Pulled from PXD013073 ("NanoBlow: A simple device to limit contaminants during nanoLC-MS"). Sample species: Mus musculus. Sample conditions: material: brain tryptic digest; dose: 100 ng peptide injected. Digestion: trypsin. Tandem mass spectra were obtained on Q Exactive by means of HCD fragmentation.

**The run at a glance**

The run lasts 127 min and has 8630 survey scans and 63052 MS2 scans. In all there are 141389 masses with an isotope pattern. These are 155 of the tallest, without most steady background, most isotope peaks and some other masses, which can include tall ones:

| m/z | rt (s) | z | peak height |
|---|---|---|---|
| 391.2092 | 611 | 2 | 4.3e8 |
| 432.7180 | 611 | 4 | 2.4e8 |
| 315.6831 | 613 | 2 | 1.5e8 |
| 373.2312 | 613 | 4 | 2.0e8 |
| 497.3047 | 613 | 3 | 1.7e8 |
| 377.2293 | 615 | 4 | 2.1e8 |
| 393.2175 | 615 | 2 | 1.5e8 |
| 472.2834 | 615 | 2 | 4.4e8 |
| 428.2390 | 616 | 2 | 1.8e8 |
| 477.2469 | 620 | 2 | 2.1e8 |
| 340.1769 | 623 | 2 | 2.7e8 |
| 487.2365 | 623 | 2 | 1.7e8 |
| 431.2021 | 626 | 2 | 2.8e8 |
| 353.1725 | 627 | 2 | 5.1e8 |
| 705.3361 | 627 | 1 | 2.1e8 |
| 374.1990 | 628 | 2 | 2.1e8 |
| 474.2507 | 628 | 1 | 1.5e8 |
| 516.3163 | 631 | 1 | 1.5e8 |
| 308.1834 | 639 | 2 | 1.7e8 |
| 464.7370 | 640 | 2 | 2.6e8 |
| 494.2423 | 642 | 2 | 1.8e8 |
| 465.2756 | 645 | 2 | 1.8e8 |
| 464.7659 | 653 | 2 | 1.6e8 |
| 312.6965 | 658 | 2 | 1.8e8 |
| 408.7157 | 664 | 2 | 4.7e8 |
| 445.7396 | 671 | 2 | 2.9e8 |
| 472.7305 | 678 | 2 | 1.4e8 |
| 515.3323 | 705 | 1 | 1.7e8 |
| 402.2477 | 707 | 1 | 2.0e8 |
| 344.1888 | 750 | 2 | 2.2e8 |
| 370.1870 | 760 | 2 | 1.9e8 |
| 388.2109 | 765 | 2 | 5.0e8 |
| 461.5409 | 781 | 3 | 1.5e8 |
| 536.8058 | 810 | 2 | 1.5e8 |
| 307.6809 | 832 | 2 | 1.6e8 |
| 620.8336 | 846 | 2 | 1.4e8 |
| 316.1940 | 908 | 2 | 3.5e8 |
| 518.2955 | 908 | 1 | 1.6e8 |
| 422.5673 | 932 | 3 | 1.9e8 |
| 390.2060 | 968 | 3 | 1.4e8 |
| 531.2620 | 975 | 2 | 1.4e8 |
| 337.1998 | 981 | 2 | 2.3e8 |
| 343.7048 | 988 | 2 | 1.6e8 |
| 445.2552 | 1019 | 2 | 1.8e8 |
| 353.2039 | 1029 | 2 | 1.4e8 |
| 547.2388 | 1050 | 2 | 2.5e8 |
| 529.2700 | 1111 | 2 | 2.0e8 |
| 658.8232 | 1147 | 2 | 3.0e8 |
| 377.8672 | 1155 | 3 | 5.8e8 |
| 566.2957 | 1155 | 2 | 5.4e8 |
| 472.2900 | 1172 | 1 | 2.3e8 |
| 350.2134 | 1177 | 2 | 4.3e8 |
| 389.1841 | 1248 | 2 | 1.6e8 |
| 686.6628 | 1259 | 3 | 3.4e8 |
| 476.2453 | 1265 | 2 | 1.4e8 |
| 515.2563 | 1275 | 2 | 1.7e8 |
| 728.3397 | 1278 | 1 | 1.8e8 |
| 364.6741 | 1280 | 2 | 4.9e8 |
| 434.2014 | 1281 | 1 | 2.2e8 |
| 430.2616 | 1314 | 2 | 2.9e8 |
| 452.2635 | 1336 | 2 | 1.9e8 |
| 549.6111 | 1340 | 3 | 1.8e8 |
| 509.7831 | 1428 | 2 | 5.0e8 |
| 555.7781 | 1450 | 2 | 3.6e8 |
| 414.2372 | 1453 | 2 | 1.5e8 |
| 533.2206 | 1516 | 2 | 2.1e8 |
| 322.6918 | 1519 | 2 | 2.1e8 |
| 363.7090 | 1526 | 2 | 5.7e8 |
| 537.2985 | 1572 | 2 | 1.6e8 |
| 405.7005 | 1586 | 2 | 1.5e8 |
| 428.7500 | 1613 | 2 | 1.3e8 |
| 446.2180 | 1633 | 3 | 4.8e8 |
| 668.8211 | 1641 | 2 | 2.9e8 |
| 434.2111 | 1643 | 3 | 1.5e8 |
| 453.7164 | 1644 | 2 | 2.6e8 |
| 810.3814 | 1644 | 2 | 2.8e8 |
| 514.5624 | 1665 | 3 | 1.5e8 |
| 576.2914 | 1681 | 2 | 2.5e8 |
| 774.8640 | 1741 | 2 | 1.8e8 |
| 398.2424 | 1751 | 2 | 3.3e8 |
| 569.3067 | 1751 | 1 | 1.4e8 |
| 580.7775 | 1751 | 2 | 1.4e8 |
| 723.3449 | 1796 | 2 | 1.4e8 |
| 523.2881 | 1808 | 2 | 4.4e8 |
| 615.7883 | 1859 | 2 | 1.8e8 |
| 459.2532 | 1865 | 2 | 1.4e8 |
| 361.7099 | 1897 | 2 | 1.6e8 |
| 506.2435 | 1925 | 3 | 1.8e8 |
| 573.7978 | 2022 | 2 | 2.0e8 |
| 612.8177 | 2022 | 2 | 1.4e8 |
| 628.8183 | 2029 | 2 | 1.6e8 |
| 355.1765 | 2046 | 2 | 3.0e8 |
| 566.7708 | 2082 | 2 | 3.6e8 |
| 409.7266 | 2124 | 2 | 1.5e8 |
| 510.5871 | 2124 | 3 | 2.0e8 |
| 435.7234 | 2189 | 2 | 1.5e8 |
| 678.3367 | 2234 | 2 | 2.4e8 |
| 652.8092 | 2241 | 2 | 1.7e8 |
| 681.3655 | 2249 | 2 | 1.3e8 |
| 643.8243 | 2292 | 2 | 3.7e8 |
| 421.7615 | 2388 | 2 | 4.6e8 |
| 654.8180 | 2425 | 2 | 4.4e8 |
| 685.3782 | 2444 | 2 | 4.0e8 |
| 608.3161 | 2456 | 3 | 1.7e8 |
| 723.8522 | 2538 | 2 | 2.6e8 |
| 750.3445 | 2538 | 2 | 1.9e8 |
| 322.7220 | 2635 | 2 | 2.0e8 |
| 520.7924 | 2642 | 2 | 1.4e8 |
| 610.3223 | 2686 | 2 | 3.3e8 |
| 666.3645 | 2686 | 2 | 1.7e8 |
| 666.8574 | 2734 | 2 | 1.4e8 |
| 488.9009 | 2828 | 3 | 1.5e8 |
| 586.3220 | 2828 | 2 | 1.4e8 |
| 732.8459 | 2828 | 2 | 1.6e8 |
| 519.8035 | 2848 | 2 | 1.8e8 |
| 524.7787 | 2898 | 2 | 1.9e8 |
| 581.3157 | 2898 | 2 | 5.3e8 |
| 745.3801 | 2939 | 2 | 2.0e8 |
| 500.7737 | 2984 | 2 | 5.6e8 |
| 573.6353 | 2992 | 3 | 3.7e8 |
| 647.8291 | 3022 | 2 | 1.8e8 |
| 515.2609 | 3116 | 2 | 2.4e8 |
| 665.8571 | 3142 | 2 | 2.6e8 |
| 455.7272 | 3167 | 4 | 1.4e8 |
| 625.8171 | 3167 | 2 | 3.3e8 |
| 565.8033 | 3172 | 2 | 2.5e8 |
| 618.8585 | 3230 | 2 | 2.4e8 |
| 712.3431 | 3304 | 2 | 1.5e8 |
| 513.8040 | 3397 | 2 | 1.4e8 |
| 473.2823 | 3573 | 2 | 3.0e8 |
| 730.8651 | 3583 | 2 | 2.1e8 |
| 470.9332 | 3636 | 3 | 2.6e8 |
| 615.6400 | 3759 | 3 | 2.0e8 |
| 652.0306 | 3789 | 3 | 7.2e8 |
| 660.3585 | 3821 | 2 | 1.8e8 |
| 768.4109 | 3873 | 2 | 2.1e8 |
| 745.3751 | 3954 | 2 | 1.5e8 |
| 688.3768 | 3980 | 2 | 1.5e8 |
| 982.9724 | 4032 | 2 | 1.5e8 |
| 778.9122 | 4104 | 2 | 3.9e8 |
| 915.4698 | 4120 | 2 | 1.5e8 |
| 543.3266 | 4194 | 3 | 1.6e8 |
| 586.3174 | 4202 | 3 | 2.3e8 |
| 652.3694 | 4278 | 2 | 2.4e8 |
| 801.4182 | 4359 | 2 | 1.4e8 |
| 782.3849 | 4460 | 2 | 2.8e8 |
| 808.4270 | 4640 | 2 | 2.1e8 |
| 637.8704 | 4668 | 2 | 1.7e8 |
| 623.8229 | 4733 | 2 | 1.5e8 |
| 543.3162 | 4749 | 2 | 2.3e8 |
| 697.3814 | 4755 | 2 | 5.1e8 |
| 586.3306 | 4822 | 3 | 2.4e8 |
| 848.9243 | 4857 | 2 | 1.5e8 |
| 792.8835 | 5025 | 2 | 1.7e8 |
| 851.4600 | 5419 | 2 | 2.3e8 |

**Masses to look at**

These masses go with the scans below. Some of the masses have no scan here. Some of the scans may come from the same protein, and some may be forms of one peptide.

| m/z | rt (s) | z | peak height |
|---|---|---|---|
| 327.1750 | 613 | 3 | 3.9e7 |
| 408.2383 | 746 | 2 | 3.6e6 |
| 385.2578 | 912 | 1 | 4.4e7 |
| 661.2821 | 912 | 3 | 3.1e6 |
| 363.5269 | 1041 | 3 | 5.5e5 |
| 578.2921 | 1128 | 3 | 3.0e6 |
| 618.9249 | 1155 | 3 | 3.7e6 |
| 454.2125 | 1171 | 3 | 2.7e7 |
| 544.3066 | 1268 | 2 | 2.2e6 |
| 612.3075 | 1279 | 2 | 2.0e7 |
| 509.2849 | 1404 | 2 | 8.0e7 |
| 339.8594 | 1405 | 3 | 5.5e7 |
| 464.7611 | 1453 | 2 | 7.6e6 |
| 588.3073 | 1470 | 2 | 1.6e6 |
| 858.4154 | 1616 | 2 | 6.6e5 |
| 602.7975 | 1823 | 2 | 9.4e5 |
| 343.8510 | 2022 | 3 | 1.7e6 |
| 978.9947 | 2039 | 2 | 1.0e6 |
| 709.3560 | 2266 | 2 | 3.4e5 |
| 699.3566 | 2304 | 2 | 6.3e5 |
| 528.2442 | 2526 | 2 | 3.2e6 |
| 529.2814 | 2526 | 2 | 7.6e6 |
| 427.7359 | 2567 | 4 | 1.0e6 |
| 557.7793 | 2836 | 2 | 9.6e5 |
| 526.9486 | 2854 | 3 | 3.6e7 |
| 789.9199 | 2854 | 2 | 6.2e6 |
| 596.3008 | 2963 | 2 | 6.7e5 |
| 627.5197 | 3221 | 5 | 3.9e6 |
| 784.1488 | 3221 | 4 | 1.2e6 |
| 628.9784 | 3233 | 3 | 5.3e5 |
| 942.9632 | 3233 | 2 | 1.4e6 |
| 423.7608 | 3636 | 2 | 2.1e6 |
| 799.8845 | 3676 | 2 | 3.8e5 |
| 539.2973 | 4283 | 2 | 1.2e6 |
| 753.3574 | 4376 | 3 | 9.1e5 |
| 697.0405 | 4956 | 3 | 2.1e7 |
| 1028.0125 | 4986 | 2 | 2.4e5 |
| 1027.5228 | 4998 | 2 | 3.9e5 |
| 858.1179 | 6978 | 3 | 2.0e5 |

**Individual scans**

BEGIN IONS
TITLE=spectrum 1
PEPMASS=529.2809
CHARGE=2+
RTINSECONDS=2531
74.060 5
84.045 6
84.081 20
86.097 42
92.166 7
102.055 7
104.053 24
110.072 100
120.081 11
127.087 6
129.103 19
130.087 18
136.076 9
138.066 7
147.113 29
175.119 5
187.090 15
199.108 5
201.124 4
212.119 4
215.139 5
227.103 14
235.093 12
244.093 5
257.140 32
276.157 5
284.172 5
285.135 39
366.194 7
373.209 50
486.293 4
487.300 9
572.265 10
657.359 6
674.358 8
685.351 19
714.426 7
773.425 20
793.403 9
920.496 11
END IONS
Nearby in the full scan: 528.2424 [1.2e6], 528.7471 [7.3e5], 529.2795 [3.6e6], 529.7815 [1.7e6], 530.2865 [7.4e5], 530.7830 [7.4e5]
Peptide: HFVGMLPEK, 99%
From: Destrin (Dstn, Q9R0P5)
What each peak is:
| m/z | ion |
|---|---|
| 84.045 | imm E-H2O |
| 84.081 | imm K-NH3 |
| 86.097 | imm L/I |
| 102.055 | imm E |
| 104.053 | imm M |
| 110.072 | imm H |
| 120.081 | imm F |
| 129.103 | y(1)-H2O |
| 130.087 | y(1)-NH3 |
| 147.113 | y(1) |
| 199.108 | int(PE-CO) |
| 227.103 | int(PE) |
| 257.140 | a(2) |
| 276.157 | y(2) |
| 285.135 | b(2) |
| 366.194 | b(3)-H2O |
| 373.209 | y(3) |
| 486.293 | y(4) |
| 572.265 | b(5) |
| 657.359 | a(6) |
| 674.358 | y(6) |
| 685.351 | b(6) |
| 773.425 | y(7) |
| 920.496 | y(8) |

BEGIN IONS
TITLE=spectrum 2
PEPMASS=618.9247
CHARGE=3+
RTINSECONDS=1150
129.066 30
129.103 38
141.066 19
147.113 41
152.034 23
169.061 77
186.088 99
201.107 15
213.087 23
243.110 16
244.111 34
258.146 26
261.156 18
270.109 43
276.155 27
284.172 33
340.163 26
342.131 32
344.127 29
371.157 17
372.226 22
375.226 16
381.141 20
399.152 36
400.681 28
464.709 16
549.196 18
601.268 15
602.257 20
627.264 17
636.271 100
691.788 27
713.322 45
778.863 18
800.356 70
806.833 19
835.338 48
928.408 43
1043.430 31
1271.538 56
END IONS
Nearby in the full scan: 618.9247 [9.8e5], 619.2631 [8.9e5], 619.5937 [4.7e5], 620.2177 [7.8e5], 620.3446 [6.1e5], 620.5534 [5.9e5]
Peptide: GQGPDEPMDGASGENEHK, 99%
From: Inositol 1,4,5-trisphosphate-gated calcium channel ITPR1 (Itpr1, P11881)
What each peak is:
| m/z | ion |
|---|---|
| 129.066 | int(GA) |
| 129.103 | y(1)-H2O |
| 147.113 | y(1) |
| 169.061 | b(2)-NH3 |
| 186.088 | b(2) |
| 213.087 | int(PD) |
| 243.110 | b(3) |
| 270.109 | int(GPD) |
| 284.172 | y(2) |
| 340.163 | b(4) |
| 342.131 | int(PDE) |
| 344.127 | int(PMD) |
| 399.152 | int(GPDE) |
| 400.681 | y(7)^2+ |
| 464.709 | y(9)^2+ |
| 627.264 | y(12)-H2O^2+ |
| 636.271 | y(12)^2+ |
| 691.788 | y(13)-H2O^2+ |
| 713.322 | y(6) |
| 800.356 | y(7) |
| 806.833 | y(15)^2+ |
| 835.338 | y(16)^2+ |
| 928.408 | y(9) |
| 1043.430 | y(10) |
| 1271.538 | y(12) |

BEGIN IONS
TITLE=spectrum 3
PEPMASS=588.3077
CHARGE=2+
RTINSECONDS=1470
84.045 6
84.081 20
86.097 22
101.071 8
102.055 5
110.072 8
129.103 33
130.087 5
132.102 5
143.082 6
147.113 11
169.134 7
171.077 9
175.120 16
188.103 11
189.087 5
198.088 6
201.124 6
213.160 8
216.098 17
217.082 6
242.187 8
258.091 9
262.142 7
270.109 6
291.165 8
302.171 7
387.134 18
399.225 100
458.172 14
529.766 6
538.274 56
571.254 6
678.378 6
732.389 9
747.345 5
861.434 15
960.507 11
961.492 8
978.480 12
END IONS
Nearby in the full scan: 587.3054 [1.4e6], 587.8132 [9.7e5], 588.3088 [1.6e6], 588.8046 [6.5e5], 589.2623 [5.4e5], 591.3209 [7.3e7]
Peptide: NTVELQAESGK, 90%
From: Protein phosphatase 1G (Ppm1g, Q61074)
What each peak is:
| m/z | ion |
|---|---|
| 84.045 | imm E-H2O |
| 84.081 | imm K-NH3 |
| 86.097 | imm L/I |
| 101.071 | imm Q |
| 102.055 | imm E |
| 129.103 | y(1)-H2O |
| 130.087 | y(1)-NH3 |
| 147.113 | y(1) |
| 188.103 | a(2) |
| 198.088 | b(2)-H2O |
| 216.098 | b(2) |
| 291.165 | y(3) |
| 732.389 | y(7) |
| 861.434 | y(8) |
| 960.507 | y(9) |

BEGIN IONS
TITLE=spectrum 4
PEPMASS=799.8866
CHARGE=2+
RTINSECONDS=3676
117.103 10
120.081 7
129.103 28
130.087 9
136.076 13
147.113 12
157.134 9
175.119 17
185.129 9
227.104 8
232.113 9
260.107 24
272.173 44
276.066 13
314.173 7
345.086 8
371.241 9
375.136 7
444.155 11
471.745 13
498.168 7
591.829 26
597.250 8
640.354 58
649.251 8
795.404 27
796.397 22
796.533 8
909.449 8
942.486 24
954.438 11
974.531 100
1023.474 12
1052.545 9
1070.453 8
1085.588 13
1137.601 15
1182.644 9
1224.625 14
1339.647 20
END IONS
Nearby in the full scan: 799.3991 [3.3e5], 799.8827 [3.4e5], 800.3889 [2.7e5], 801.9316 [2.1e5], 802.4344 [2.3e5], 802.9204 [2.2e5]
Peptide: VC(+57.02)DSYPTELYVPR, 99%
From: Phosphatidylinositol-3-phosphate phosphatase MTMR7 (Mtmr7, Q9Z2C9)
What each peak is:
| m/z | ion |
|---|---|
| 136.076 | imm Y |
| 175.119 | y(1) |
| 232.113 | a(2) |
| 260.107 | b(2) |
| 272.173 | y(2) |
| 276.066 | int(C(+57.02)D) |
| 371.241 | y(3) |
| 375.136 | b(3) |
| 444.155 | b(4)-H2O |
| 974.531 | y(8) |
| 1137.601 | y(9) |
| 1224.625 | y(10) |
| 1339.647 | y(11) |

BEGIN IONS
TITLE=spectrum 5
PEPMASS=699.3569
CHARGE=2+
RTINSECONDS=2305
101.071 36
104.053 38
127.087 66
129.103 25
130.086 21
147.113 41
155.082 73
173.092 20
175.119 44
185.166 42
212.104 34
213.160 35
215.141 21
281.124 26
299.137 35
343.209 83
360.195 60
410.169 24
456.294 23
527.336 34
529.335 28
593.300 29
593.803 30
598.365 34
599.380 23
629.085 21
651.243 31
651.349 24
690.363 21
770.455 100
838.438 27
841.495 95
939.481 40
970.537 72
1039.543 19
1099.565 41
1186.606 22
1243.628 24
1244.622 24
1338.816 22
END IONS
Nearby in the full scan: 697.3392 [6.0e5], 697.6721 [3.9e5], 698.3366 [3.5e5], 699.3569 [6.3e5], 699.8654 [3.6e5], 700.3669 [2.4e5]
Peptide: GPGSEEAATAALPAR, 99%
From: AP-3 complex subunit beta-2 (Ap3b2, Q9JME5)
What each peak is:
| m/z | ion |
|---|---|
| 127.087 | a(2) |
| 155.082 | b(2) |
| 173.092 | int(AT) |
| 175.119 | y(1) |
| 212.104 | b(3) |
| 281.124 | b(4)-H2O |
| 299.137 | b(4) |
| 343.209 | y(3) |
| 410.169 | b(5)-H2O |
| 456.294 | y(4) |
| 527.336 | y(5) |
| 593.803 | y(12)^2+ |
| 598.365 | y(6) |
| 690.363 | precursor-H2O^2+ |
| 770.455 | y(8) |
| 841.495 | y(9) |
| 970.537 | y(10) |
| 1099.565 | y(11) |
| 1186.606 | y(12) |
| 1243.628 | y(13) |
| 1244.622 | y(13) isotope |

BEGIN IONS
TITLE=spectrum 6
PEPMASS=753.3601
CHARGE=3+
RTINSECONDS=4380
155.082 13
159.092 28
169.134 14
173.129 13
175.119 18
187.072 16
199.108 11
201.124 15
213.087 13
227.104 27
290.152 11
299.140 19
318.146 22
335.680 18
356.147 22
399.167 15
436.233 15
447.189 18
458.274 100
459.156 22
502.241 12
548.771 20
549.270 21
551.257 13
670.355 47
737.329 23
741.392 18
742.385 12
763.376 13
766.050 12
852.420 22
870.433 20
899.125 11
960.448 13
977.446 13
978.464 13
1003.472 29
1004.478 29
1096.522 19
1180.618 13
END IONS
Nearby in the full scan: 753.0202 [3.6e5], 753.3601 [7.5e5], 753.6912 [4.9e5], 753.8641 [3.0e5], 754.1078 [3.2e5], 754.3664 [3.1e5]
Peptide: no confident match

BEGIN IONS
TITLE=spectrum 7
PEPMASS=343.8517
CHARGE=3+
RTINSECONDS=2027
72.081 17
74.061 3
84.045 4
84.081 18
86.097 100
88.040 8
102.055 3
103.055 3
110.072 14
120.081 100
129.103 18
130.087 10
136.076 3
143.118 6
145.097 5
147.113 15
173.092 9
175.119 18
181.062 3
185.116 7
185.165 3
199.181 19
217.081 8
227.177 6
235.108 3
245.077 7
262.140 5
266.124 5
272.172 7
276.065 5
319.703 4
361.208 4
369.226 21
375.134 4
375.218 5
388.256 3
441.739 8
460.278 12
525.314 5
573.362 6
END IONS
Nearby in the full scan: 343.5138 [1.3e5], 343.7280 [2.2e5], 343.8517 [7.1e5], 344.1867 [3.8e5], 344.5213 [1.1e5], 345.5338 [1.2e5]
Peptide: FDELHQLK, 99%
From: Disks large-associated protein 2 (Dlgap2, Q8BJ42) (or a close relative)
What each peak is:
| m/z | ion |
|---|---|
| 74.061 | y(1)^2+ |
| 84.045 | imm E-H2O |
| 84.081 | imm K-NH3 |
| 86.097 | imm L/I |
| 88.040 | imm D |
| 102.055 | imm E |
| 110.072 | imm H |
| 120.081 | imm F |
| 129.103 | y(1)-H2O |
| 130.087 | y(1)-NH3 |
| 147.113 | y(1) |
| 217.081 | int(DE-CO) |
| 235.108 | a(2) |
| 245.077 | int(DE) |
| 266.124 | int(HQ) |
| 319.703 | y(5)^2+ |
| 375.218 | y(6)-H2O^2+ |
| 388.256 | y(3) |
| 441.739 | y(7)^2+ |
| 525.314 | y(4) |

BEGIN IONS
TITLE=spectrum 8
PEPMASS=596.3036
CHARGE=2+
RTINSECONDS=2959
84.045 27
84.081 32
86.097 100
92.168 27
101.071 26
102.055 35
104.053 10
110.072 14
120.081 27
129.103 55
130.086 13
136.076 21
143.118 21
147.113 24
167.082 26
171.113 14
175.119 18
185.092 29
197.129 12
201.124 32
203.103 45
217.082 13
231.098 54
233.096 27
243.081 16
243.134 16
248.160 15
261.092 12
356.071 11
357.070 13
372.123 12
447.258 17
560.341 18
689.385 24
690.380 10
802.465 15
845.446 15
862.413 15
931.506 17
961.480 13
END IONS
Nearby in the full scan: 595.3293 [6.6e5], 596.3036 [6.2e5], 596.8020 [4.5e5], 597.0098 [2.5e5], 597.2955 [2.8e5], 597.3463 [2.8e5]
Peptide: EMELELAQTK, 99%
From: Rab GTPase-activating protein 1 (Rabgap1, A2AWA9) (or a close relative)
What each peak is:
| m/z | ion |
|---|---|
| 84.045 | imm E-H2O |
| 84.081 | imm K-NH3 |
| 86.097 | imm L/I |
| 101.071 | imm Q |
| 102.055 | a(1) |
| 104.053 | imm M |
| 129.103 | y(1)-H2O |
| 130.086 | y(1)-NH3 |
| 147.113 | y(1) |
| 233.096 | a(2) |
| 243.081 | b(2)-H2O |
| 248.160 | y(2) |
| 261.092 | b(2) |
| 372.123 | b(3)-H2O |
| 447.258 | y(4) |
| 560.341 | y(5) |
| 689.385 | y(6) |
| 802.465 | y(7) |
| 931.506 | y(8) |

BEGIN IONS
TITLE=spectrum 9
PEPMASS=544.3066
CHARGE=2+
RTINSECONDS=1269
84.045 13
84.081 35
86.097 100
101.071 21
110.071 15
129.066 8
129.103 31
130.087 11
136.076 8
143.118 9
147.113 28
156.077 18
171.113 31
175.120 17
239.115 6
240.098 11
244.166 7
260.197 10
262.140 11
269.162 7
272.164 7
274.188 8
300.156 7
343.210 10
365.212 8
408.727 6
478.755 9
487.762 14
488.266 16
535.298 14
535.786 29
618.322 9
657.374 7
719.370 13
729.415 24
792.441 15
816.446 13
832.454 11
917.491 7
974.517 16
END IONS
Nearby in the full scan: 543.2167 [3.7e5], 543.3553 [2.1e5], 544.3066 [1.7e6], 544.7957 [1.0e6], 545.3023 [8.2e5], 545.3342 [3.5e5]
Peptide: IGTSPLKEDK, 99%
From: Inositol 1,4,5-trisphosphate-gated calcium channel ITPR1 (Itpr1, P11881)
What each peak is:
| m/z | ion |
|---|---|
| 84.045 | imm E-H2O |
| 84.081 | imm K-NH3 |
| 86.097 | imm L/I |
| 129.103 | y(1)-H2O |
| 130.087 | y(1)-NH3 |
| 143.118 | a(2) |
| 147.113 | y(1) |
| 171.113 | b(2) |
| 244.166 | a(3) |
| 262.140 | y(2) |
| 272.164 | b(3) |
| 365.212 | y(6)^2+ |
| 408.727 | y(7)^2+ |
| 478.755 | y(9)-H2O^2+ |
| 487.762 | y(9)^2+ |
| 488.266 | y(9)^2+ isotope |
| 535.298 | precursor-H2O^2+ |
| 535.786 | precursor-NH3^2+ |
| 729.415 | y(6) |
| 816.446 | y(7) |
| 917.491 | y(8) |
| 974.517 | y(9) |

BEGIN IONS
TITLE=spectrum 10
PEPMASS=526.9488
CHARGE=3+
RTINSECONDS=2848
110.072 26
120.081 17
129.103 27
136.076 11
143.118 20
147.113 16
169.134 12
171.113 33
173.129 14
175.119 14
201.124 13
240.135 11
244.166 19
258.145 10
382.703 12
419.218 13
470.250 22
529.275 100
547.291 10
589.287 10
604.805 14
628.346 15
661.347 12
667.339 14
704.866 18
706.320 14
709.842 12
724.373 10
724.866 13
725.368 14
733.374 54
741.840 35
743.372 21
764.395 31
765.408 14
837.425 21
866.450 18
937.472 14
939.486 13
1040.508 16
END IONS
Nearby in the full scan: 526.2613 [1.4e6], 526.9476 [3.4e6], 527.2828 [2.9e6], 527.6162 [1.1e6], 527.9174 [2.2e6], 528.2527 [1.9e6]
Peptide: IGSLDNITHVPGGGNK, 99%
From: Microtubule-associated protein tau (Mapt, P10637)
What each peak is:
| m/z | ion |
|---|---|
| 110.072 | imm H |
| 129.103 | y(1)-H2O |
| 143.118 | a(2) |
| 147.113 | y(1) |
| 171.113 | b(2) |
| 173.129 | int(SL-CO) |
| 201.124 | int(SL) |
| 240.135 | b(3)-H2O |
| 258.145 | b(3) |
| 529.275 | y(6) |
| 547.291 | y(11)^2+ |
| 604.805 | y(12)^2+ |
| 628.346 | y(7) |
| 661.347 | y(13)^2+ |
| 704.866 | y(14)^2+ |
| 724.373 | y(15)-H2O^2+ |
| 724.866 | y(15)-NH3^2+ |
| 725.368 | y(15)-NH3^2+ isotope |
| 733.374 | y(15)^2+ |
| 765.408 | y(8) |
| 866.450 | y(9) |

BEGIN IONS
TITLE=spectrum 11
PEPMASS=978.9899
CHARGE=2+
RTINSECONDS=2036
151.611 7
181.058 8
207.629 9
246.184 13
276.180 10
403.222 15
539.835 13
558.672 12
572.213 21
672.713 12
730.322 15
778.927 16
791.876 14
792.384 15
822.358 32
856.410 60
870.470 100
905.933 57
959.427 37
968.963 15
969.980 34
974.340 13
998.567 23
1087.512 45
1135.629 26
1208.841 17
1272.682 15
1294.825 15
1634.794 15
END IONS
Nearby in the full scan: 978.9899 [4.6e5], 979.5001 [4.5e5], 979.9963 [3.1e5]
Peptide: C(+57.02)GSLGN(-17.03)IHHKPGGGQVEVK, 30%
From: Microtubule-associated protein tau (Mapt, P10637), if the peptide is right
What each peak is:
| m/z | ion |
|---|---|
| 246.184 | y(2) |
| 403.222 | int(HHK) |
| 572.213 | b(6) |
| 791.876 | b(16)^2+ |
| 792.384 | b(16)^2+ isotope |
| 822.358 | b(8) |
| 856.410 | b(17)^2+ |
| 870.470 | y(9) |
| 905.933 | b(18)^2+ |
| 959.427 | b(9) |
| 969.980 | precursor-H2O^2+ |
| 998.567 | y(10) |
| 1087.512 | b(10) |
| 1135.629 | y(11) |
| 1272.682 | y(12) |

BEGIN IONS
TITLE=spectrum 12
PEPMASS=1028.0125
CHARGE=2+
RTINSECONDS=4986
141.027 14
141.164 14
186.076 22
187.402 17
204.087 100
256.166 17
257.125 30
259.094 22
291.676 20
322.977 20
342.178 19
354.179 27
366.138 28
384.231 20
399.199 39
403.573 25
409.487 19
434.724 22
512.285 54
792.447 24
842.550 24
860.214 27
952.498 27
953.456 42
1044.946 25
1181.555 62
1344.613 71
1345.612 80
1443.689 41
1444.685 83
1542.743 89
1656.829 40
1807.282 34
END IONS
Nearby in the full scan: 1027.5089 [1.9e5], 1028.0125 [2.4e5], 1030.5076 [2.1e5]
Peptide: GAQAAIVVYDITNEESFAR selected as M+1, 70%
From: Ras-related protein Rab-5A (Rab5a, Q9CQD1), if the peptide is right
What each peak is:
| m/z | ion |
|---|---|
| 256.166 | int(AAI) |
| 257.125 | b(3) |
| 342.178 | int(AQAA) |
| 399.199 | b(5) |
| 512.285 | b(6) |
| 1181.555 | y(10) |
| 1344.613 | y(11) |
| 1345.612 | y(11) isotope |
| 1443.689 | y(12) |
| 1444.685 | y(12) isotope |
| 1542.743 | y(13) |

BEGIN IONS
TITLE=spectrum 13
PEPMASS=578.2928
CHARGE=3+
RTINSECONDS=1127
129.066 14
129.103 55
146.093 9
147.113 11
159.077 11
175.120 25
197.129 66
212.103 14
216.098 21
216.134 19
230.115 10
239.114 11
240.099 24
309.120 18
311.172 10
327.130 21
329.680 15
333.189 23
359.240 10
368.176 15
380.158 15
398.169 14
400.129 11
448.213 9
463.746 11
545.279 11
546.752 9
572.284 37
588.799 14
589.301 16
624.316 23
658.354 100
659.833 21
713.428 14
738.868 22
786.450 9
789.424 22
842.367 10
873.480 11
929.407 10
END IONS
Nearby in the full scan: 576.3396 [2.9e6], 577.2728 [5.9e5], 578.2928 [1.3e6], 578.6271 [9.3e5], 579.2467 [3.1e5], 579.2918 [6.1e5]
Peptide: QQSAAASTDSKPIDASR, 99%
From: Aminoacyl tRNA synthase complex-interacting multifunctional protein 1 (Aimp1, P31230)
What each peak is:
| m/z | ion |
|---|---|
| 159.077 | int(SA) |
| 175.120 | y(1) |
| 212.103 | int(SAA-H2O) |
| 216.098 | y(4)-NH3^2+ |
| 216.134 | int(SK) |
| 230.115 | int(SAA) |
| 239.114 | b(2)-H2O |
| 240.099 | b(2)-NH3 |
| 327.130 | b(3)-NH3 |
| 329.680 | y(6)^2+ |
| 333.189 | y(3) |
| 398.169 | b(4)-NH3 |
| 448.213 | y(4) |
| 545.279 | y(10)^2+ |
| 572.284 | precursor-H2O^3+ |
| 588.799 | y(11)^2+ |
| 589.301 | y(11)^2+ isotope |
| 624.316 | y(12)^2+ |
| 658.354 | y(6) |
| 659.833 | y(13)^2+ |
| 738.868 | y(15)^2+ |
| 786.450 | y(7) |
| 842.367 | b(9)-H2O |
| 873.480 | y(8) |
| 929.407 | b(10)-H2O |

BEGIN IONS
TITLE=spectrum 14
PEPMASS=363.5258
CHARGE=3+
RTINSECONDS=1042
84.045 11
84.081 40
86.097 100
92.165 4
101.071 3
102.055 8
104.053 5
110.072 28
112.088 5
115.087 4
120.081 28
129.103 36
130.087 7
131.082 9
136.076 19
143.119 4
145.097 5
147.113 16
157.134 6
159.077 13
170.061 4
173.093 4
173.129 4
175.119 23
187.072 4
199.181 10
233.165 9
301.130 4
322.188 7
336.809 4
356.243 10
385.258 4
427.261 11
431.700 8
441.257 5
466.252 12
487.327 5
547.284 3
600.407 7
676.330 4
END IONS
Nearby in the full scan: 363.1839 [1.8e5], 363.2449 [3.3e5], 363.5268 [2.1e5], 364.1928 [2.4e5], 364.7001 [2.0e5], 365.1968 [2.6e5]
Peptide: LIDAEDEKR, 99%
From: Rab GTPase-activating protein 1 (Rabgap1, A2AWA9)
What each peak is:
| m/z | ion |
|---|---|
| 84.045 | imm E-H2O |
| 84.081 | imm K-NH3 |
| 86.097 | imm L/I |
| 102.055 | imm E |
| 112.088 | imm R-NH3 |
| 175.119 | y(1) |
| 199.181 | a(2) |
| 431.700 | y(7)^2+ |
| 547.284 | y(4) |
| 676.330 | y(5) |

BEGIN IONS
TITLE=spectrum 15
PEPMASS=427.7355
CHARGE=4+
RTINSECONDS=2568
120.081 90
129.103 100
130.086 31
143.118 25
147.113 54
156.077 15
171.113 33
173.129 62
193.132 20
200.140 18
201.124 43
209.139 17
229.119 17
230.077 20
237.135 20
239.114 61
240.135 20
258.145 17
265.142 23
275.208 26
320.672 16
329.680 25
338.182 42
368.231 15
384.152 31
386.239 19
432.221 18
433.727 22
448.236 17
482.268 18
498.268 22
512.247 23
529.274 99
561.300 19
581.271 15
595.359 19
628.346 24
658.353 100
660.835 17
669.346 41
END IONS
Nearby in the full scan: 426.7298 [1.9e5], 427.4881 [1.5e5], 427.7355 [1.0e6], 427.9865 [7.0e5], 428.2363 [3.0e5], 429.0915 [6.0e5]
Against scan 10, the neutral mass is about 129.09 Da heavier. Recurring here: that scan's b(2), b(3) and y(1). Shifted by that mass, divided by the ion's charge: scan 10's y(6) to 658.353 (y(7) here), y(12)^2+ to 669.346 (y(13)^2+ here).
Peptide: IGSLDNITHVPGGGN(+0.98)KK, 95%
From: Microtubule-associated protein tau (Mapt, P10637)
What each peak is:
| m/z | ion |
|---|---|
| 129.103 | y(1)-H2O |
| 130.086 | y(1)-NH3 |
| 143.118 | a(2) |
| 147.113 | y(1) |
| 171.113 | b(2) |
| 230.077 | int(GGN(+0.98)) |
| 240.135 | b(3)-H2O |
| 258.145 | b(3) |
| 275.208 | y(2) |
| 329.680 | y(7)^2+ |
| 338.182 | int(THV) |
| 384.152 | int(PGGGN(+0.98)) |
| 498.268 | y(10)^2+ |
| 512.247 | int(PGGGN(+0.98)K) |
| 561.300 | y(6) |
| 658.353 | y(7) |
| 660.835 | y(13)-NH3^2+ |
| 669.346 | y(13)^2+ |

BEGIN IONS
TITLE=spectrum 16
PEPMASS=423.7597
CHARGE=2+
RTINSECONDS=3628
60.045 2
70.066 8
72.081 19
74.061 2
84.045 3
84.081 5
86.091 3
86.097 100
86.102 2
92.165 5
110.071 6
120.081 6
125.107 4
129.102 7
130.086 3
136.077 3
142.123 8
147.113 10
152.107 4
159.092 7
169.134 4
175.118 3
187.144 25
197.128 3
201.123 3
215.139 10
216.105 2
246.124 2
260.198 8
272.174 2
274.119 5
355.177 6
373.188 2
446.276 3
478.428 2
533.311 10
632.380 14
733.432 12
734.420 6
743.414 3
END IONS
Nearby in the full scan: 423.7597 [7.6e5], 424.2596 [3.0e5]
Peptide: LTVSWLK, 98%
From: Neurofascin (Nfasc, Q810U3) (or a close relative)
What each peak is:
| m/z | ion |
|---|---|
| 60.045 | imm S |
| 72.081 | imm V |
| 74.061 | imm T |
| 84.081 | imm K-NH3 |
| 86.097 | imm L/I |
| 129.102 | y(1)-H2O |
| 130.086 | y(1)-NH3 |
| 147.113 | y(1) |
| 159.092 | imm W |
| 187.144 | a(2) |
| 197.128 | b(2)-H2O |
| 201.123 | int(TV) |
| 215.139 | b(2) |
| 246.124 | int(SW-CO) |
| 260.198 | y(2) |
| 274.119 | int(SW) |
| 355.177 | int(VSW-H2O) |
| 373.188 | int(VSW) |
| 446.276 | y(3) |
| 533.311 | y(4) |
| 632.380 | y(5) |
| 733.432 | y(6) |

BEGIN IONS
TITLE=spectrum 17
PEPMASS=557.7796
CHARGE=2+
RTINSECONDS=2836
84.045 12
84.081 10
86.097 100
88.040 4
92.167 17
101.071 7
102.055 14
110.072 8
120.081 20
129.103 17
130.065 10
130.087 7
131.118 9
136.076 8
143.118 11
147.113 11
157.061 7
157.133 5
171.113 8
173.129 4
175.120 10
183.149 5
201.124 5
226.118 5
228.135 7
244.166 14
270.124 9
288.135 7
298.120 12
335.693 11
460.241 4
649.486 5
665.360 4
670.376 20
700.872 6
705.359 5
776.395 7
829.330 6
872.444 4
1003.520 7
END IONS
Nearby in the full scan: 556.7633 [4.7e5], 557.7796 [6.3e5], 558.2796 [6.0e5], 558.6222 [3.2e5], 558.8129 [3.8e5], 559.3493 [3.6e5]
Peptide: EWEPLSEPK, 99%
From: Calcium/calmodulin-dependent protein kinase kinase 2 (Camkk2, Q8C078)
What each peak is:
| m/z | ion |
|---|---|
| 84.045 | imm E-H2O |
| 84.081 | imm K-NH3 |
| 86.097 | imm L/I |
| 102.055 | a(1) |
| 129.103 | y(1)-H2O |
| 130.087 | y(1)-NH3 |
| 147.113 | y(1) |
| 173.129 | int(LS-CO) |
| 201.124 | int(LS) |
| 244.166 | y(2) |
| 288.135 | a(2) |
| 298.120 | b(2)-H2O |
| 335.693 | y(6)^2+ |
| 460.241 | y(4) |
| 670.376 | y(6) |

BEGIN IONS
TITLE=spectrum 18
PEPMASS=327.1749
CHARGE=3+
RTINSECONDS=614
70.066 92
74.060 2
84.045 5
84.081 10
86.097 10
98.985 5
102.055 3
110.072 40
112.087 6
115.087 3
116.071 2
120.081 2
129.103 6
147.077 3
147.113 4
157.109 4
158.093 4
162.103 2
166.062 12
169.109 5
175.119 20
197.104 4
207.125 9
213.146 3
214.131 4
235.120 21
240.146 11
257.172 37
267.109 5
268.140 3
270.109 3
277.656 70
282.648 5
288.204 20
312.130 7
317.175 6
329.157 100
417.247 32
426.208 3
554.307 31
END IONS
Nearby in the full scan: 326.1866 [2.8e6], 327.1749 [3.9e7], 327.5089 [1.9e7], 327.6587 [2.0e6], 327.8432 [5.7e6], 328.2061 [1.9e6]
Peptide: RGDPHELR, 99%
From: Electrogenic aspartate/glutamate antiporter SLC25A12, mitochondrial (Slc25a12, Q8BH59)
What each peak is:
| m/z | ion |
|---|---|
| 70.066 | imm P |
| 84.045 | imm E-H2O |
| 86.097 | imm L/I |
| 102.055 | imm E |
| 110.072 | imm H |
| 112.087 | imm R-NH3 |
| 157.109 | y(1)-H2O |
| 158.093 | y(1)-NH3 |
| 175.119 | y(1) |
| 197.104 | b(2)-NH3 |
| 207.125 | int(PH-CO) |
| 214.131 | b(2) |
| 235.120 | int(PH) |
| 267.109 | int(HE) |
| 270.109 | int(GDP) |
| 277.656 | y(4)^2+ |
| 288.204 | y(2) |
| 312.130 | b(3)-NH3 |
| 317.175 | y(5)-H2O^2+ |
| 329.157 | b(3) |
| 417.247 | y(3) |
| 426.208 | b(4) |
| 554.307 | y(4) |

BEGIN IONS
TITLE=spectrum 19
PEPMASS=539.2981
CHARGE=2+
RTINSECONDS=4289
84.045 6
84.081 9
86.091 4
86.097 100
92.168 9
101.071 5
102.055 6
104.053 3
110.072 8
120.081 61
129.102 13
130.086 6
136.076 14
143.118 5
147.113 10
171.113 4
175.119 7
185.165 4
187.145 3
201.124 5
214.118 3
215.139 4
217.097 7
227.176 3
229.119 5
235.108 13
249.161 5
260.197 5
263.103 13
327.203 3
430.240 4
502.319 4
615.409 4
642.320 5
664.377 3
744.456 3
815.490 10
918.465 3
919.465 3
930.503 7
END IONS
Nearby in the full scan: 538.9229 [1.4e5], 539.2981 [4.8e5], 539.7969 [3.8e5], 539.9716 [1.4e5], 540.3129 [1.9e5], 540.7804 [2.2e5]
Peptide: FDAELLEIK, 99%
From: RWD domain-containing protein 1 (Rwdd1, Q9CQK7)
What each peak is:
| m/z | ion |
|---|---|
| 84.045 | imm E-H2O |
| 84.081 | imm K-NH3 |
| 86.097 | imm L/I |
| 102.055 | imm E |
| 120.081 | imm F |
| 129.102 | y(1)-H2O |
| 130.086 | y(1)-NH3 |
| 147.113 | y(1) |
| 227.176 | int(LL) |
| 235.108 | a(2) |
| 260.197 | y(2) |
| 263.103 | b(2) |
| 502.319 | y(4) |
| 615.409 | y(5) |
| 744.456 | y(6) |
| 815.490 | y(7) |
| 930.503 | y(8) |

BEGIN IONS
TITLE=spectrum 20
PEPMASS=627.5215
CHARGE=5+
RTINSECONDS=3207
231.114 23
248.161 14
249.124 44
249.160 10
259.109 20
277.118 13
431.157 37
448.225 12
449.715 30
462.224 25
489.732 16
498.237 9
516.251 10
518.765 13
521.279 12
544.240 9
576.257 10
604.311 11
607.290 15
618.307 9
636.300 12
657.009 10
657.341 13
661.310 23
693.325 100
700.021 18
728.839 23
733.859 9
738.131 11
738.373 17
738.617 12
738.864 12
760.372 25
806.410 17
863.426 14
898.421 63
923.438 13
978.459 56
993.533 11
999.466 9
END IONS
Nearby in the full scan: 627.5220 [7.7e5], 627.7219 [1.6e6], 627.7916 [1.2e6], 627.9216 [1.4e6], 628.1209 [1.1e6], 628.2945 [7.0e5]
Peptide: ALSDHHVYLEGTLLKPNM(+15.99)VTPGHAC(+57.02)TQK, 90%
From: Fructose-bisphosphate aldolase A (Aldoa, P05064)
What each peak is:
| m/z | ion |
|---|---|
| 449.715 | y(8)^2+ |
| 462.224 | b(8)^2+ |
| 518.765 | b(9)^2+ |
| 604.311 | y(16)^3+ |
| 607.290 | y(5) |
| 657.009 | y(18)^3+ |
| 657.341 | y(18)^3+ isotope |
| 661.310 | b(6) |
| 700.021 | y(19)^3+ |
| 728.839 | y(13)^2+ |
| 760.372 | b(7) |
| 898.421 | y(8) |
| 923.438 | b(8) |
| 999.466 | y(9) |

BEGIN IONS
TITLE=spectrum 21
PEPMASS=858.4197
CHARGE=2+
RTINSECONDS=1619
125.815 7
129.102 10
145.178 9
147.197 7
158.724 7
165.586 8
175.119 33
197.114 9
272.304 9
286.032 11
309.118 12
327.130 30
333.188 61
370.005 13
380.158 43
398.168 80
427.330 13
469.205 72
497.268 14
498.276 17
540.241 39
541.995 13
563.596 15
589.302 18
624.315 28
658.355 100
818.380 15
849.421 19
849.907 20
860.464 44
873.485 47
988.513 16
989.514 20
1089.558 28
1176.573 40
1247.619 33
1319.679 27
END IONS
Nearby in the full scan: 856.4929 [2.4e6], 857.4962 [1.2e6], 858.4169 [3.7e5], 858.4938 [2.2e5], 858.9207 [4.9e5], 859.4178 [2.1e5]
Relative to scan 13, this peptide measures about 17.03 Da lighter. Shared peaks include that scan's y(1), y(3), y(6), y(8) and y(12)^2+.
Peptide: (-17.03)-QQSAAASTDSKPIDASR, 99%
From: Aminoacyl tRNA synthase complex-interacting multifunctional protein 1 (Aimp1, P31230)
What each peak is:
| m/z | ion |
|---|---|
| 175.119 | y(1) |
| 309.118 | b(3)-H2O |
| 327.130 | b(3) |
| 333.188 | y(3) |
| 380.158 | b(4)-H2O |
| 398.168 | b(4) |
| 469.205 | b(5) |
| 540.241 | b(6) |
| 624.315 | y(12)^2+ |
| 658.355 | y(6) |
| 849.421 | precursor-H2O^2+ |
| 849.907 | precursor-NH3^2+ |
| 873.485 | y(8) |
| 988.513 | y(9) |
| 1089.558 | y(10) |
| 1176.573 | y(11) |
| 1247.619 | y(12) |

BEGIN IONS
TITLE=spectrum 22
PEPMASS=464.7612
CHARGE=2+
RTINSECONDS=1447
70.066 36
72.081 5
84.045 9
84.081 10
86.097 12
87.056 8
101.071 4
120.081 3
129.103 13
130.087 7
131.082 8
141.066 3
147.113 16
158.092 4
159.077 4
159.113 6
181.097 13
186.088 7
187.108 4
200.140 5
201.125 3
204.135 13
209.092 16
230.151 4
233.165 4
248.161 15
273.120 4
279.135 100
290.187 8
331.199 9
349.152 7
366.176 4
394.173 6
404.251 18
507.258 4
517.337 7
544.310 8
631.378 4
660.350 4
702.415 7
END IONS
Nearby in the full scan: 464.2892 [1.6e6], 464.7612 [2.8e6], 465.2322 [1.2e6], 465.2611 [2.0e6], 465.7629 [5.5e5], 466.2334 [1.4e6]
Peptide: EPANIGVTK, 99%
From: Tubulin polymerization-promoting protein family member 3 (Tppp3, Q9CRB6)
What each peak is:
| m/z | ion |
|---|---|
| 70.066 | imm P |
| 72.081 | imm V |
| 84.045 | imm E-H2O |
| 84.081 | imm K-NH3 |
| 86.097 | imm L/I |
| 87.056 | imm N |
| 129.103 | y(1)-H2O |
| 130.087 | y(1)-NH3 |
| 147.113 | y(1) |
| 209.092 | b(2)-H2O |
| 230.151 | y(2)-H2O |
| 248.161 | y(2) |
| 394.173 | b(4)-H2O |
| 404.251 | y(4) |
| 507.258 | b(5)-H2O |
| 517.337 | y(5) |
| 631.378 | y(6) |
| 702.415 | y(7) |

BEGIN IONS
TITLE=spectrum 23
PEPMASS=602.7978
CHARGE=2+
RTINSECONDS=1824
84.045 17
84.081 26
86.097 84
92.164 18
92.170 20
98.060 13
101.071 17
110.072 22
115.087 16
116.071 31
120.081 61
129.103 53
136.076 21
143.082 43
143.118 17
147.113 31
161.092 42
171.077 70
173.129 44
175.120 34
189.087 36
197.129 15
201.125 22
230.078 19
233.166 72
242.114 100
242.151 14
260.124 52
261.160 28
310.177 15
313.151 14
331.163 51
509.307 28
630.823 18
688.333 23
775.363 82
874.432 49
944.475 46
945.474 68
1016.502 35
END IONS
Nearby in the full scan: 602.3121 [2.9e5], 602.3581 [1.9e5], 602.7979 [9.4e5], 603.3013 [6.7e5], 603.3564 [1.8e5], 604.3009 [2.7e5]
Peptide: STAAVSYTNYK, 99%
From: Disks large-associated protein 2 (Dlgap2, Q8BJ42)
What each peak is:
| m/z | ion |
|---|---|
| 84.081 | imm K-NH3 |
| 115.087 | int(AA-CO) |
| 129.103 | y(1)-H2O |
| 136.076 | imm Y |
| 143.082 | int(AA) |
| 147.113 | y(1) |
| 161.092 | a(2) |
| 171.077 | b(2)-H2O |
| 189.087 | b(2) |
| 242.114 | b(3)-H2O |
| 242.151 | int(AAV) |
| 260.124 | b(3) |
| 310.177 | y(2) |
| 313.151 | b(4)-H2O |
| 331.163 | b(4) |
| 688.333 | y(5) |
| 775.363 | y(6) |
| 874.432 | y(7) |
| 945.474 | y(8) |
| 1016.502 | y(9) |

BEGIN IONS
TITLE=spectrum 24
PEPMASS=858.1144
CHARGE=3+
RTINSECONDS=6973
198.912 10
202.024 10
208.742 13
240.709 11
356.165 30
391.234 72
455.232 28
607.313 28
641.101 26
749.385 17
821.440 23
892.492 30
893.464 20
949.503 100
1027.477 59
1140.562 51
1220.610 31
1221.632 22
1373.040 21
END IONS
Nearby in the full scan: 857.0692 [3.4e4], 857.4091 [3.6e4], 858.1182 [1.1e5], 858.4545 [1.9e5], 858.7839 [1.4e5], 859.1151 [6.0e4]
Peptide: C(+39.99)IVVEEGKEILVGDVGATITDPFK, 40%
From: Destrin (Dstn, Q9R0P5), if the peptide is right
What each peak is:
| m/z | ion |
|---|---|
| 356.165 | b(3) |
| 391.234 | y(3) |
| 455.232 | b(4) |
| 607.313 | y(5) |
| 821.440 | y(7) |
| 949.503 | y(9) |
| 1027.477 | b(9) |
| 1140.562 | b(10) |
| 1220.610 | y(12) |

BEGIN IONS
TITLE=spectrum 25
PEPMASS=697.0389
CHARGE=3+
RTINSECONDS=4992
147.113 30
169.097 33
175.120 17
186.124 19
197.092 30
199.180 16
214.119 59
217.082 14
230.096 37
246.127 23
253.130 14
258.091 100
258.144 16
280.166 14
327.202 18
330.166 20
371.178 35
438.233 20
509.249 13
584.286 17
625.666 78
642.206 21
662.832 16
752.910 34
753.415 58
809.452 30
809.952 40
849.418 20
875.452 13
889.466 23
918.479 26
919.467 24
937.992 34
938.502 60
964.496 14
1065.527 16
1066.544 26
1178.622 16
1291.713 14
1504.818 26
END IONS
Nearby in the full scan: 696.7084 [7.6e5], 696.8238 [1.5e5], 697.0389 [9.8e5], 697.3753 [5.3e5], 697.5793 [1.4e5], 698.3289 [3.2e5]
Peptide: VNPC(+57.02)IGGVILFHETLYQK selected as M+1, 90%
From: Fructose-bisphosphate aldolase A (Aldoa, P05064)
What each peak is:
| m/z | ion |
|---|---|
| 147.113 | y(1) |
| 186.124 | a(2) |
| 197.092 | b(2)-NH3 |
| 214.119 | b(2) |
| 258.144 | y(2)-NH3 |
| 327.202 | int(IGGV) |
| 371.178 | int(PC(+57.02)I) |
| 438.233 | y(3) |
| 584.286 | b(5) |
| 625.666 | y(16)^3+ |
| 752.910 | y(13)^2+ |
| 753.415 | y(13)^2+ isotope |
| 809.452 | y(14)^2+ |
| 809.952 | y(14)^2+ isotope |
| 889.466 | y(15)^2+ |
| 918.479 | y(7) |
| 937.992 | y(16)^2+ |
| 938.502 | y(16)^2+ isotope |
| 1065.527 | y(8) |
| 1178.622 | y(9) |
| 1291.713 | y(10) |
| 1504.818 | y(13) |

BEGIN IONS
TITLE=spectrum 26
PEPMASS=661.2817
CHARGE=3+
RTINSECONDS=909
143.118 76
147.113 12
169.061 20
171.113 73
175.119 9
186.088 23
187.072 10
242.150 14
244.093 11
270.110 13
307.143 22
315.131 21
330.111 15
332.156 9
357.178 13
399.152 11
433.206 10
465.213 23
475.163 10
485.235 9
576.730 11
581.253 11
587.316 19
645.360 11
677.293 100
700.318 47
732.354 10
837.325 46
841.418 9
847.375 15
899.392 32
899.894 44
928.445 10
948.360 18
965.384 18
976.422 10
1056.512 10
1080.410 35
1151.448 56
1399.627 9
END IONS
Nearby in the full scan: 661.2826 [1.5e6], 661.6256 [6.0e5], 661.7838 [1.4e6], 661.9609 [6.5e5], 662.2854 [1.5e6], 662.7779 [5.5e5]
Peptide: GQ(-17.03)GP(+15.99)DEPMDGASGENEHKK, 30%
From: Inositol 1,4,5-trisphosphate-gated calcium channel ITPR1 (Itpr1, P11881), if the peptide is right
What each peak is:
| m/z | ion |
|---|---|
| 147.113 | y(1) |
| 169.061 | b(2) |
| 700.318 | y(13)^2+ |
| 841.418 | y(7) |
| 928.445 | y(8) |
| 1056.512 | y(10) |
| 1399.627 | y(13) |

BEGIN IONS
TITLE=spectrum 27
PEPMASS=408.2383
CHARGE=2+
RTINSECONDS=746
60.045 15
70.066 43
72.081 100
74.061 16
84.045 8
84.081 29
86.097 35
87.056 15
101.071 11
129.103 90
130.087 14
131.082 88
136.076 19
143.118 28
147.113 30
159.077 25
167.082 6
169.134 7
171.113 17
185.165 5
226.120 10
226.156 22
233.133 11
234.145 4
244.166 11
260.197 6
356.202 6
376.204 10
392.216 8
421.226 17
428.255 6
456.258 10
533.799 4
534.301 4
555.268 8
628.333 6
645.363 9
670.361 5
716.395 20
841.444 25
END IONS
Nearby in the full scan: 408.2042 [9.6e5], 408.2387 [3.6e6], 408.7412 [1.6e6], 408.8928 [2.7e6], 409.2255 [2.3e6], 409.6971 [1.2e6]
Peptide: VAQQEIK, 99%
From: Inositol 1,4,5-trisphosphate-gated calcium channel ITPR1 (Itpr1, P11881)
What each peak is:
| m/z | ion |
|---|---|
| 72.081 | imm V |
| 84.045 | imm E-H2O |
| 84.081 | imm K-NH3 |
| 86.097 | imm L/I |
| 101.071 | imm Q |
| 129.103 | y(1)-H2O |
| 130.087 | y(1)-NH3 |
| 143.118 | a(2) |
| 147.113 | y(1) |
| 171.113 | b(2) |
| 260.197 | y(2) |
| 628.333 | y(5)-NH3 |
| 645.363 | y(5) |
| 716.395 | y(6) |

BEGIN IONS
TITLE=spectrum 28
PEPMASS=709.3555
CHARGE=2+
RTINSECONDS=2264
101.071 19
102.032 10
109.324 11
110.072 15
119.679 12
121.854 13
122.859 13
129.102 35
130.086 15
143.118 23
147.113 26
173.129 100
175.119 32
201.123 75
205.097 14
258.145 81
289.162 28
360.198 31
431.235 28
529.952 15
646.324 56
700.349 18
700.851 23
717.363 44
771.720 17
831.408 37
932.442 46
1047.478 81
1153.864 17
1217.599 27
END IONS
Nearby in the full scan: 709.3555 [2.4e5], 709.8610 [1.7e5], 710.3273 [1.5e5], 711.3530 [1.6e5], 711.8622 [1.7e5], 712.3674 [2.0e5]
Peptide: SLGLDTNASQAAGGR, 99%
From: Raftlin-2 (Rftn2, Q8CHX7)
What each peak is:
| m/z | ion |
|---|---|
| 101.071 | imm Q |
| 173.129 | a(2) |
| 175.119 | y(1) |
| 201.123 | b(2) |
| 258.145 | b(3) |
| 289.162 | y(3) |
| 360.198 | y(4) |
| 431.235 | y(5) |
| 646.324 | y(7) |
| 700.349 | precursor-H2O^2+ |
| 700.851 | precursor-NH3^2+ |
| 717.363 | y(8) |
| 831.408 | y(9) |
| 932.442 | y(10) |
| 1047.478 | y(11) |
| 1217.599 | y(13) |

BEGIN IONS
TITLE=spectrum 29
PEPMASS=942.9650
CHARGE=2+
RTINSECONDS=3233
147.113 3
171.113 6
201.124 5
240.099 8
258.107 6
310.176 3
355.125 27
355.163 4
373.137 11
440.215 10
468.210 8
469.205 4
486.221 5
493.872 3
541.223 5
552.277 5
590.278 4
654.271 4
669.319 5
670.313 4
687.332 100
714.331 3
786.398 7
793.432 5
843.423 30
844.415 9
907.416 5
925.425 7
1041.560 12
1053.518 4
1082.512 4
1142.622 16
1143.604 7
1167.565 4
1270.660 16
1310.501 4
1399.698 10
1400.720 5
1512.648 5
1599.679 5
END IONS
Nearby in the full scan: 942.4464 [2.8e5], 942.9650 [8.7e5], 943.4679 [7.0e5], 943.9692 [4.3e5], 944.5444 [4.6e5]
Peptide: EQDLEGATVVGVPGEEQK, 99%
From: Microtubule-associated protein tau (Mapt, P10637)
What each peak is:
| m/z | ion |
|---|---|
| 147.113 | y(1) |
| 201.124 | int(TV) |
| 240.099 | b(2)-H2O |
| 258.107 | b(2) |
| 355.125 | b(3)-H2O |
| 373.137 | b(3) |
| 468.210 | b(4)-H2O |
| 486.221 | b(4) |
| 541.223 | int(PGEEQ) |
| 590.278 | y(5) |
| 654.271 | b(6)-H2O |
| 669.319 | y(6)-H2O |
| 670.313 | y(6)-NH3 |
| 687.332 | y(6) |
| 786.398 | y(7) |
| 843.423 | y(8) |
| 925.425 | b(9)-H2O |
| 1041.560 | y(10) |
| 1082.512 | b(11)-NH3 |
| 1270.660 | y(13) |
| 1399.698 | y(14) |

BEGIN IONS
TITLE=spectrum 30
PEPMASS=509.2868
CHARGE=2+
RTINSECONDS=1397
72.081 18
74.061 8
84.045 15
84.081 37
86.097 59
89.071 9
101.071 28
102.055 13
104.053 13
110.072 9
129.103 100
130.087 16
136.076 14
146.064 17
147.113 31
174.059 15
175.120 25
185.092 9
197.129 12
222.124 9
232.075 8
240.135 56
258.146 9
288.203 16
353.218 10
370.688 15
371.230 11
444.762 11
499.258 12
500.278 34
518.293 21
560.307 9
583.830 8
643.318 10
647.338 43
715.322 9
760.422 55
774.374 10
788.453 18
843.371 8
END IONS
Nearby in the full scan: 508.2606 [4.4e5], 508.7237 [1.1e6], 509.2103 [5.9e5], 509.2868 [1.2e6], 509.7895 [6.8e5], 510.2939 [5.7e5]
Peptide: EKIETELR, 90%
From: 14-3-3 protein zeta/delta (Ywhaz, P63101)
What each peak is:
| m/z | ion |
|---|---|
| 74.061 | imm T |
| 84.045 | imm E-H2O |
| 84.081 | imm K-NH3 |
| 86.097 | imm L/I |
| 102.055 | a(1) |
| 175.120 | y(1) |
| 240.135 | b(2)-H2O |
| 258.146 | b(2) |
| 288.203 | y(2) |
| 353.218 | b(3)-H2O |
| 371.230 | b(3) |
| 444.762 | y(7)^2+ |
| 500.278 | b(4) |
| 518.293 | y(4) |
| 647.338 | y(5) |
| 760.422 | y(6) |

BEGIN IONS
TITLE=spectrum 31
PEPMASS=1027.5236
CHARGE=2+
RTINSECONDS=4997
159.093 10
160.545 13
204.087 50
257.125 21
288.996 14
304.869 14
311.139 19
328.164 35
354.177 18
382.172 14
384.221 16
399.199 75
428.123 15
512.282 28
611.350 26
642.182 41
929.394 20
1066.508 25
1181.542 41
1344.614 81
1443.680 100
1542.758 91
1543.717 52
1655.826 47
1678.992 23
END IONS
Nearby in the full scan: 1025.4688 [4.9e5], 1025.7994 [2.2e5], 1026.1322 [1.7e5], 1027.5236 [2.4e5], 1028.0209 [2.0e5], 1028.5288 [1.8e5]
Peptide: GAQAAIVVYDITNEESFAR, 90%
From: Ras-related protein Rab-5A (Rab5a, Q9CQD1)
What each peak is:
| m/z | ion |
|---|---|
| 257.125 | b(3) |
| 311.139 | b(4)-NH3 |
| 328.164 | b(4) |
| 382.172 | b(5)-NH3 |
| 399.199 | b(5) |
| 512.282 | b(6) |
| 611.350 | b(7) |
| 1066.508 | y(9) |
| 1181.542 | y(10) |
| 1344.614 | y(11) |
| 1443.680 | y(12) |
| 1542.758 | y(13) |
| 1655.826 | y(14) |

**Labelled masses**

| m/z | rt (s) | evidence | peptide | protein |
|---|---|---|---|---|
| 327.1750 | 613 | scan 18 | RGDPHELR | Slc25a12 |
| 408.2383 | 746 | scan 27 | VAQQEIK | Itpr1 |
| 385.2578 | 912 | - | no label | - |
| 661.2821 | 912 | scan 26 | GQ(-17.03)GP(+15.99)DEPMDGASGENEHKK (only a guess) | Itpr1, if the peptide is right |
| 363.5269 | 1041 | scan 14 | LIDAEDEKR | Rabgap1 |
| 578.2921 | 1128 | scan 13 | QQSAAASTDSKPIDASR | Aimp1 |
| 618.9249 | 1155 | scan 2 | GQGPDEPMDGASGENEHK | Itpr1 |
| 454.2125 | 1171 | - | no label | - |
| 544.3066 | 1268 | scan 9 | IGTSPLKEDK | Itpr1 |
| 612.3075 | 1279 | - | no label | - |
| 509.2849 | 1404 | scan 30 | EKIETELR | Ywhaz |
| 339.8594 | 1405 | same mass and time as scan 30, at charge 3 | EKIETELR | Ywhaz |
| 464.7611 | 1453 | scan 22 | EPANIGVTK | Tppp3 |
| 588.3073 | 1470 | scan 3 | NTVELQAESGK | Ppm1g |
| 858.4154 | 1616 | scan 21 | (-17.03)-QQSAAASTDSKPIDASR | Aimp1 |
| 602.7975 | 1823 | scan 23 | STAAVSYTNYK | Dlgap2 |
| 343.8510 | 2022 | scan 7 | FDELHQLK | Dlgap2 (or a close relative) |
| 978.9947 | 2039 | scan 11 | C(+57.02)GSLGN(-17.03)IHHKPGGGQVEVK (only a guess) | Mapt, if the peptide is right |
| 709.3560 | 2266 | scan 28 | SLGLDTNASQAAGGR | Rftn2 |
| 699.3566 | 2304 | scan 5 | GPGSEEAATAALPAR | Ap3b2 |
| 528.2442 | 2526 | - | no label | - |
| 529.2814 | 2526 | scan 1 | HFVGMLPEK | Dstn |
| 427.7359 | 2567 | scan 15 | IGSLDNITHVPGGGN(+0.98)KK | Mapt |
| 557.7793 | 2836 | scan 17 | EWEPLSEPK | Camkk2 |
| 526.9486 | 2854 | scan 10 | IGSLDNITHVPGGGNK | Mapt |
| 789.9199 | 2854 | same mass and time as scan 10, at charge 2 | IGSLDNITHVPGGGNK | Mapt |
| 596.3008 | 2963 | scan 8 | EMELELAQTK | Rabgap1 (or a close relative) |
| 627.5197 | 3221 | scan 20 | ALSDHHVYLEGTLLKPNM(+15.99)VTPGHAC(+57.02)TQK | Aldoa |
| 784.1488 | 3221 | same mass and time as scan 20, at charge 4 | ALSDHHVYLEGTLLKPNM(+15.99)VTPGHAC(+57.02)TQK | Aldoa |
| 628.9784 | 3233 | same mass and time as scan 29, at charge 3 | EQDLEGATVVGVPGEEQK | Mapt |
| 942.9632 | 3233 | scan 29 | EQDLEGATVVGVPGEEQK | Mapt |
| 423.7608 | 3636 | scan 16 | LTVSWLK | Nfasc (or a close relative) |
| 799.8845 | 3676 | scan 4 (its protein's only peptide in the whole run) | VC(+57.02)DSYPTELYVPR | Mtmr7 (rests on one peptide) |
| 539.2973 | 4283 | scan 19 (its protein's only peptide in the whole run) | FDAELLEIK | Rwdd1 (rests on one peptide) |
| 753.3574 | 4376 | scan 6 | no label | - |
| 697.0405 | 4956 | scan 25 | VNPC(+57.02)IGGVILFHETLYQK selected as M+1 | Aldoa |
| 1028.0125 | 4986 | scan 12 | GAQAAIVVYDITNEESFAR selected as M+1 (uncertain) | Rab5a, if the peptide is right |
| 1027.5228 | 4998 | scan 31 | GAQAAIVVYDITNEESFAR | Rab5a |
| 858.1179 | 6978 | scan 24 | C(+39.99)IVVEEGKEILVGDVGATITDPFK (only a guess) | Dstn, if the peptide is right |

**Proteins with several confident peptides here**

- Scans 2, 9 and 27: 3 peptides of Inositol 1,4,5-trisphosphate-gated calcium channel ITPR1 (Itpr1, P11881). These scans cover residues 418-427, 1136-1153 and 1865-1871 of its 2749 residues. Scan 26 may belong here too.
- Scans 7 and 23: 2 peptides of Disks large-associated protein 2 (Dlgap2, Q8BJ42). These scans cover residues 604-614 and 967-974 of its 1059 residues. 1 of the peptides could also come from a close relative.
- Scans 8 and 14: 2 peptides of Rab GTPase-activating protein 1 (Rabgap1, A2AWA9). These scans cover residues 890-898 and 1004-1013 of its 1064 residues. 1 of the peptides could also come from a close relative.
- Scans 10, 15 and 29: 3 peptides of Microtubule-associated protein tau (Mapt, P10637). These scans cover residues 292-309 and 646-662 of its 733 residues. Scan 11 may belong here too.
- Scans 20 and 25: 2 peptides of Fructose-bisphosphate aldolase A (Aldoa, P05064). These scans cover residues 70-87 and 216-243 of its 364 residues.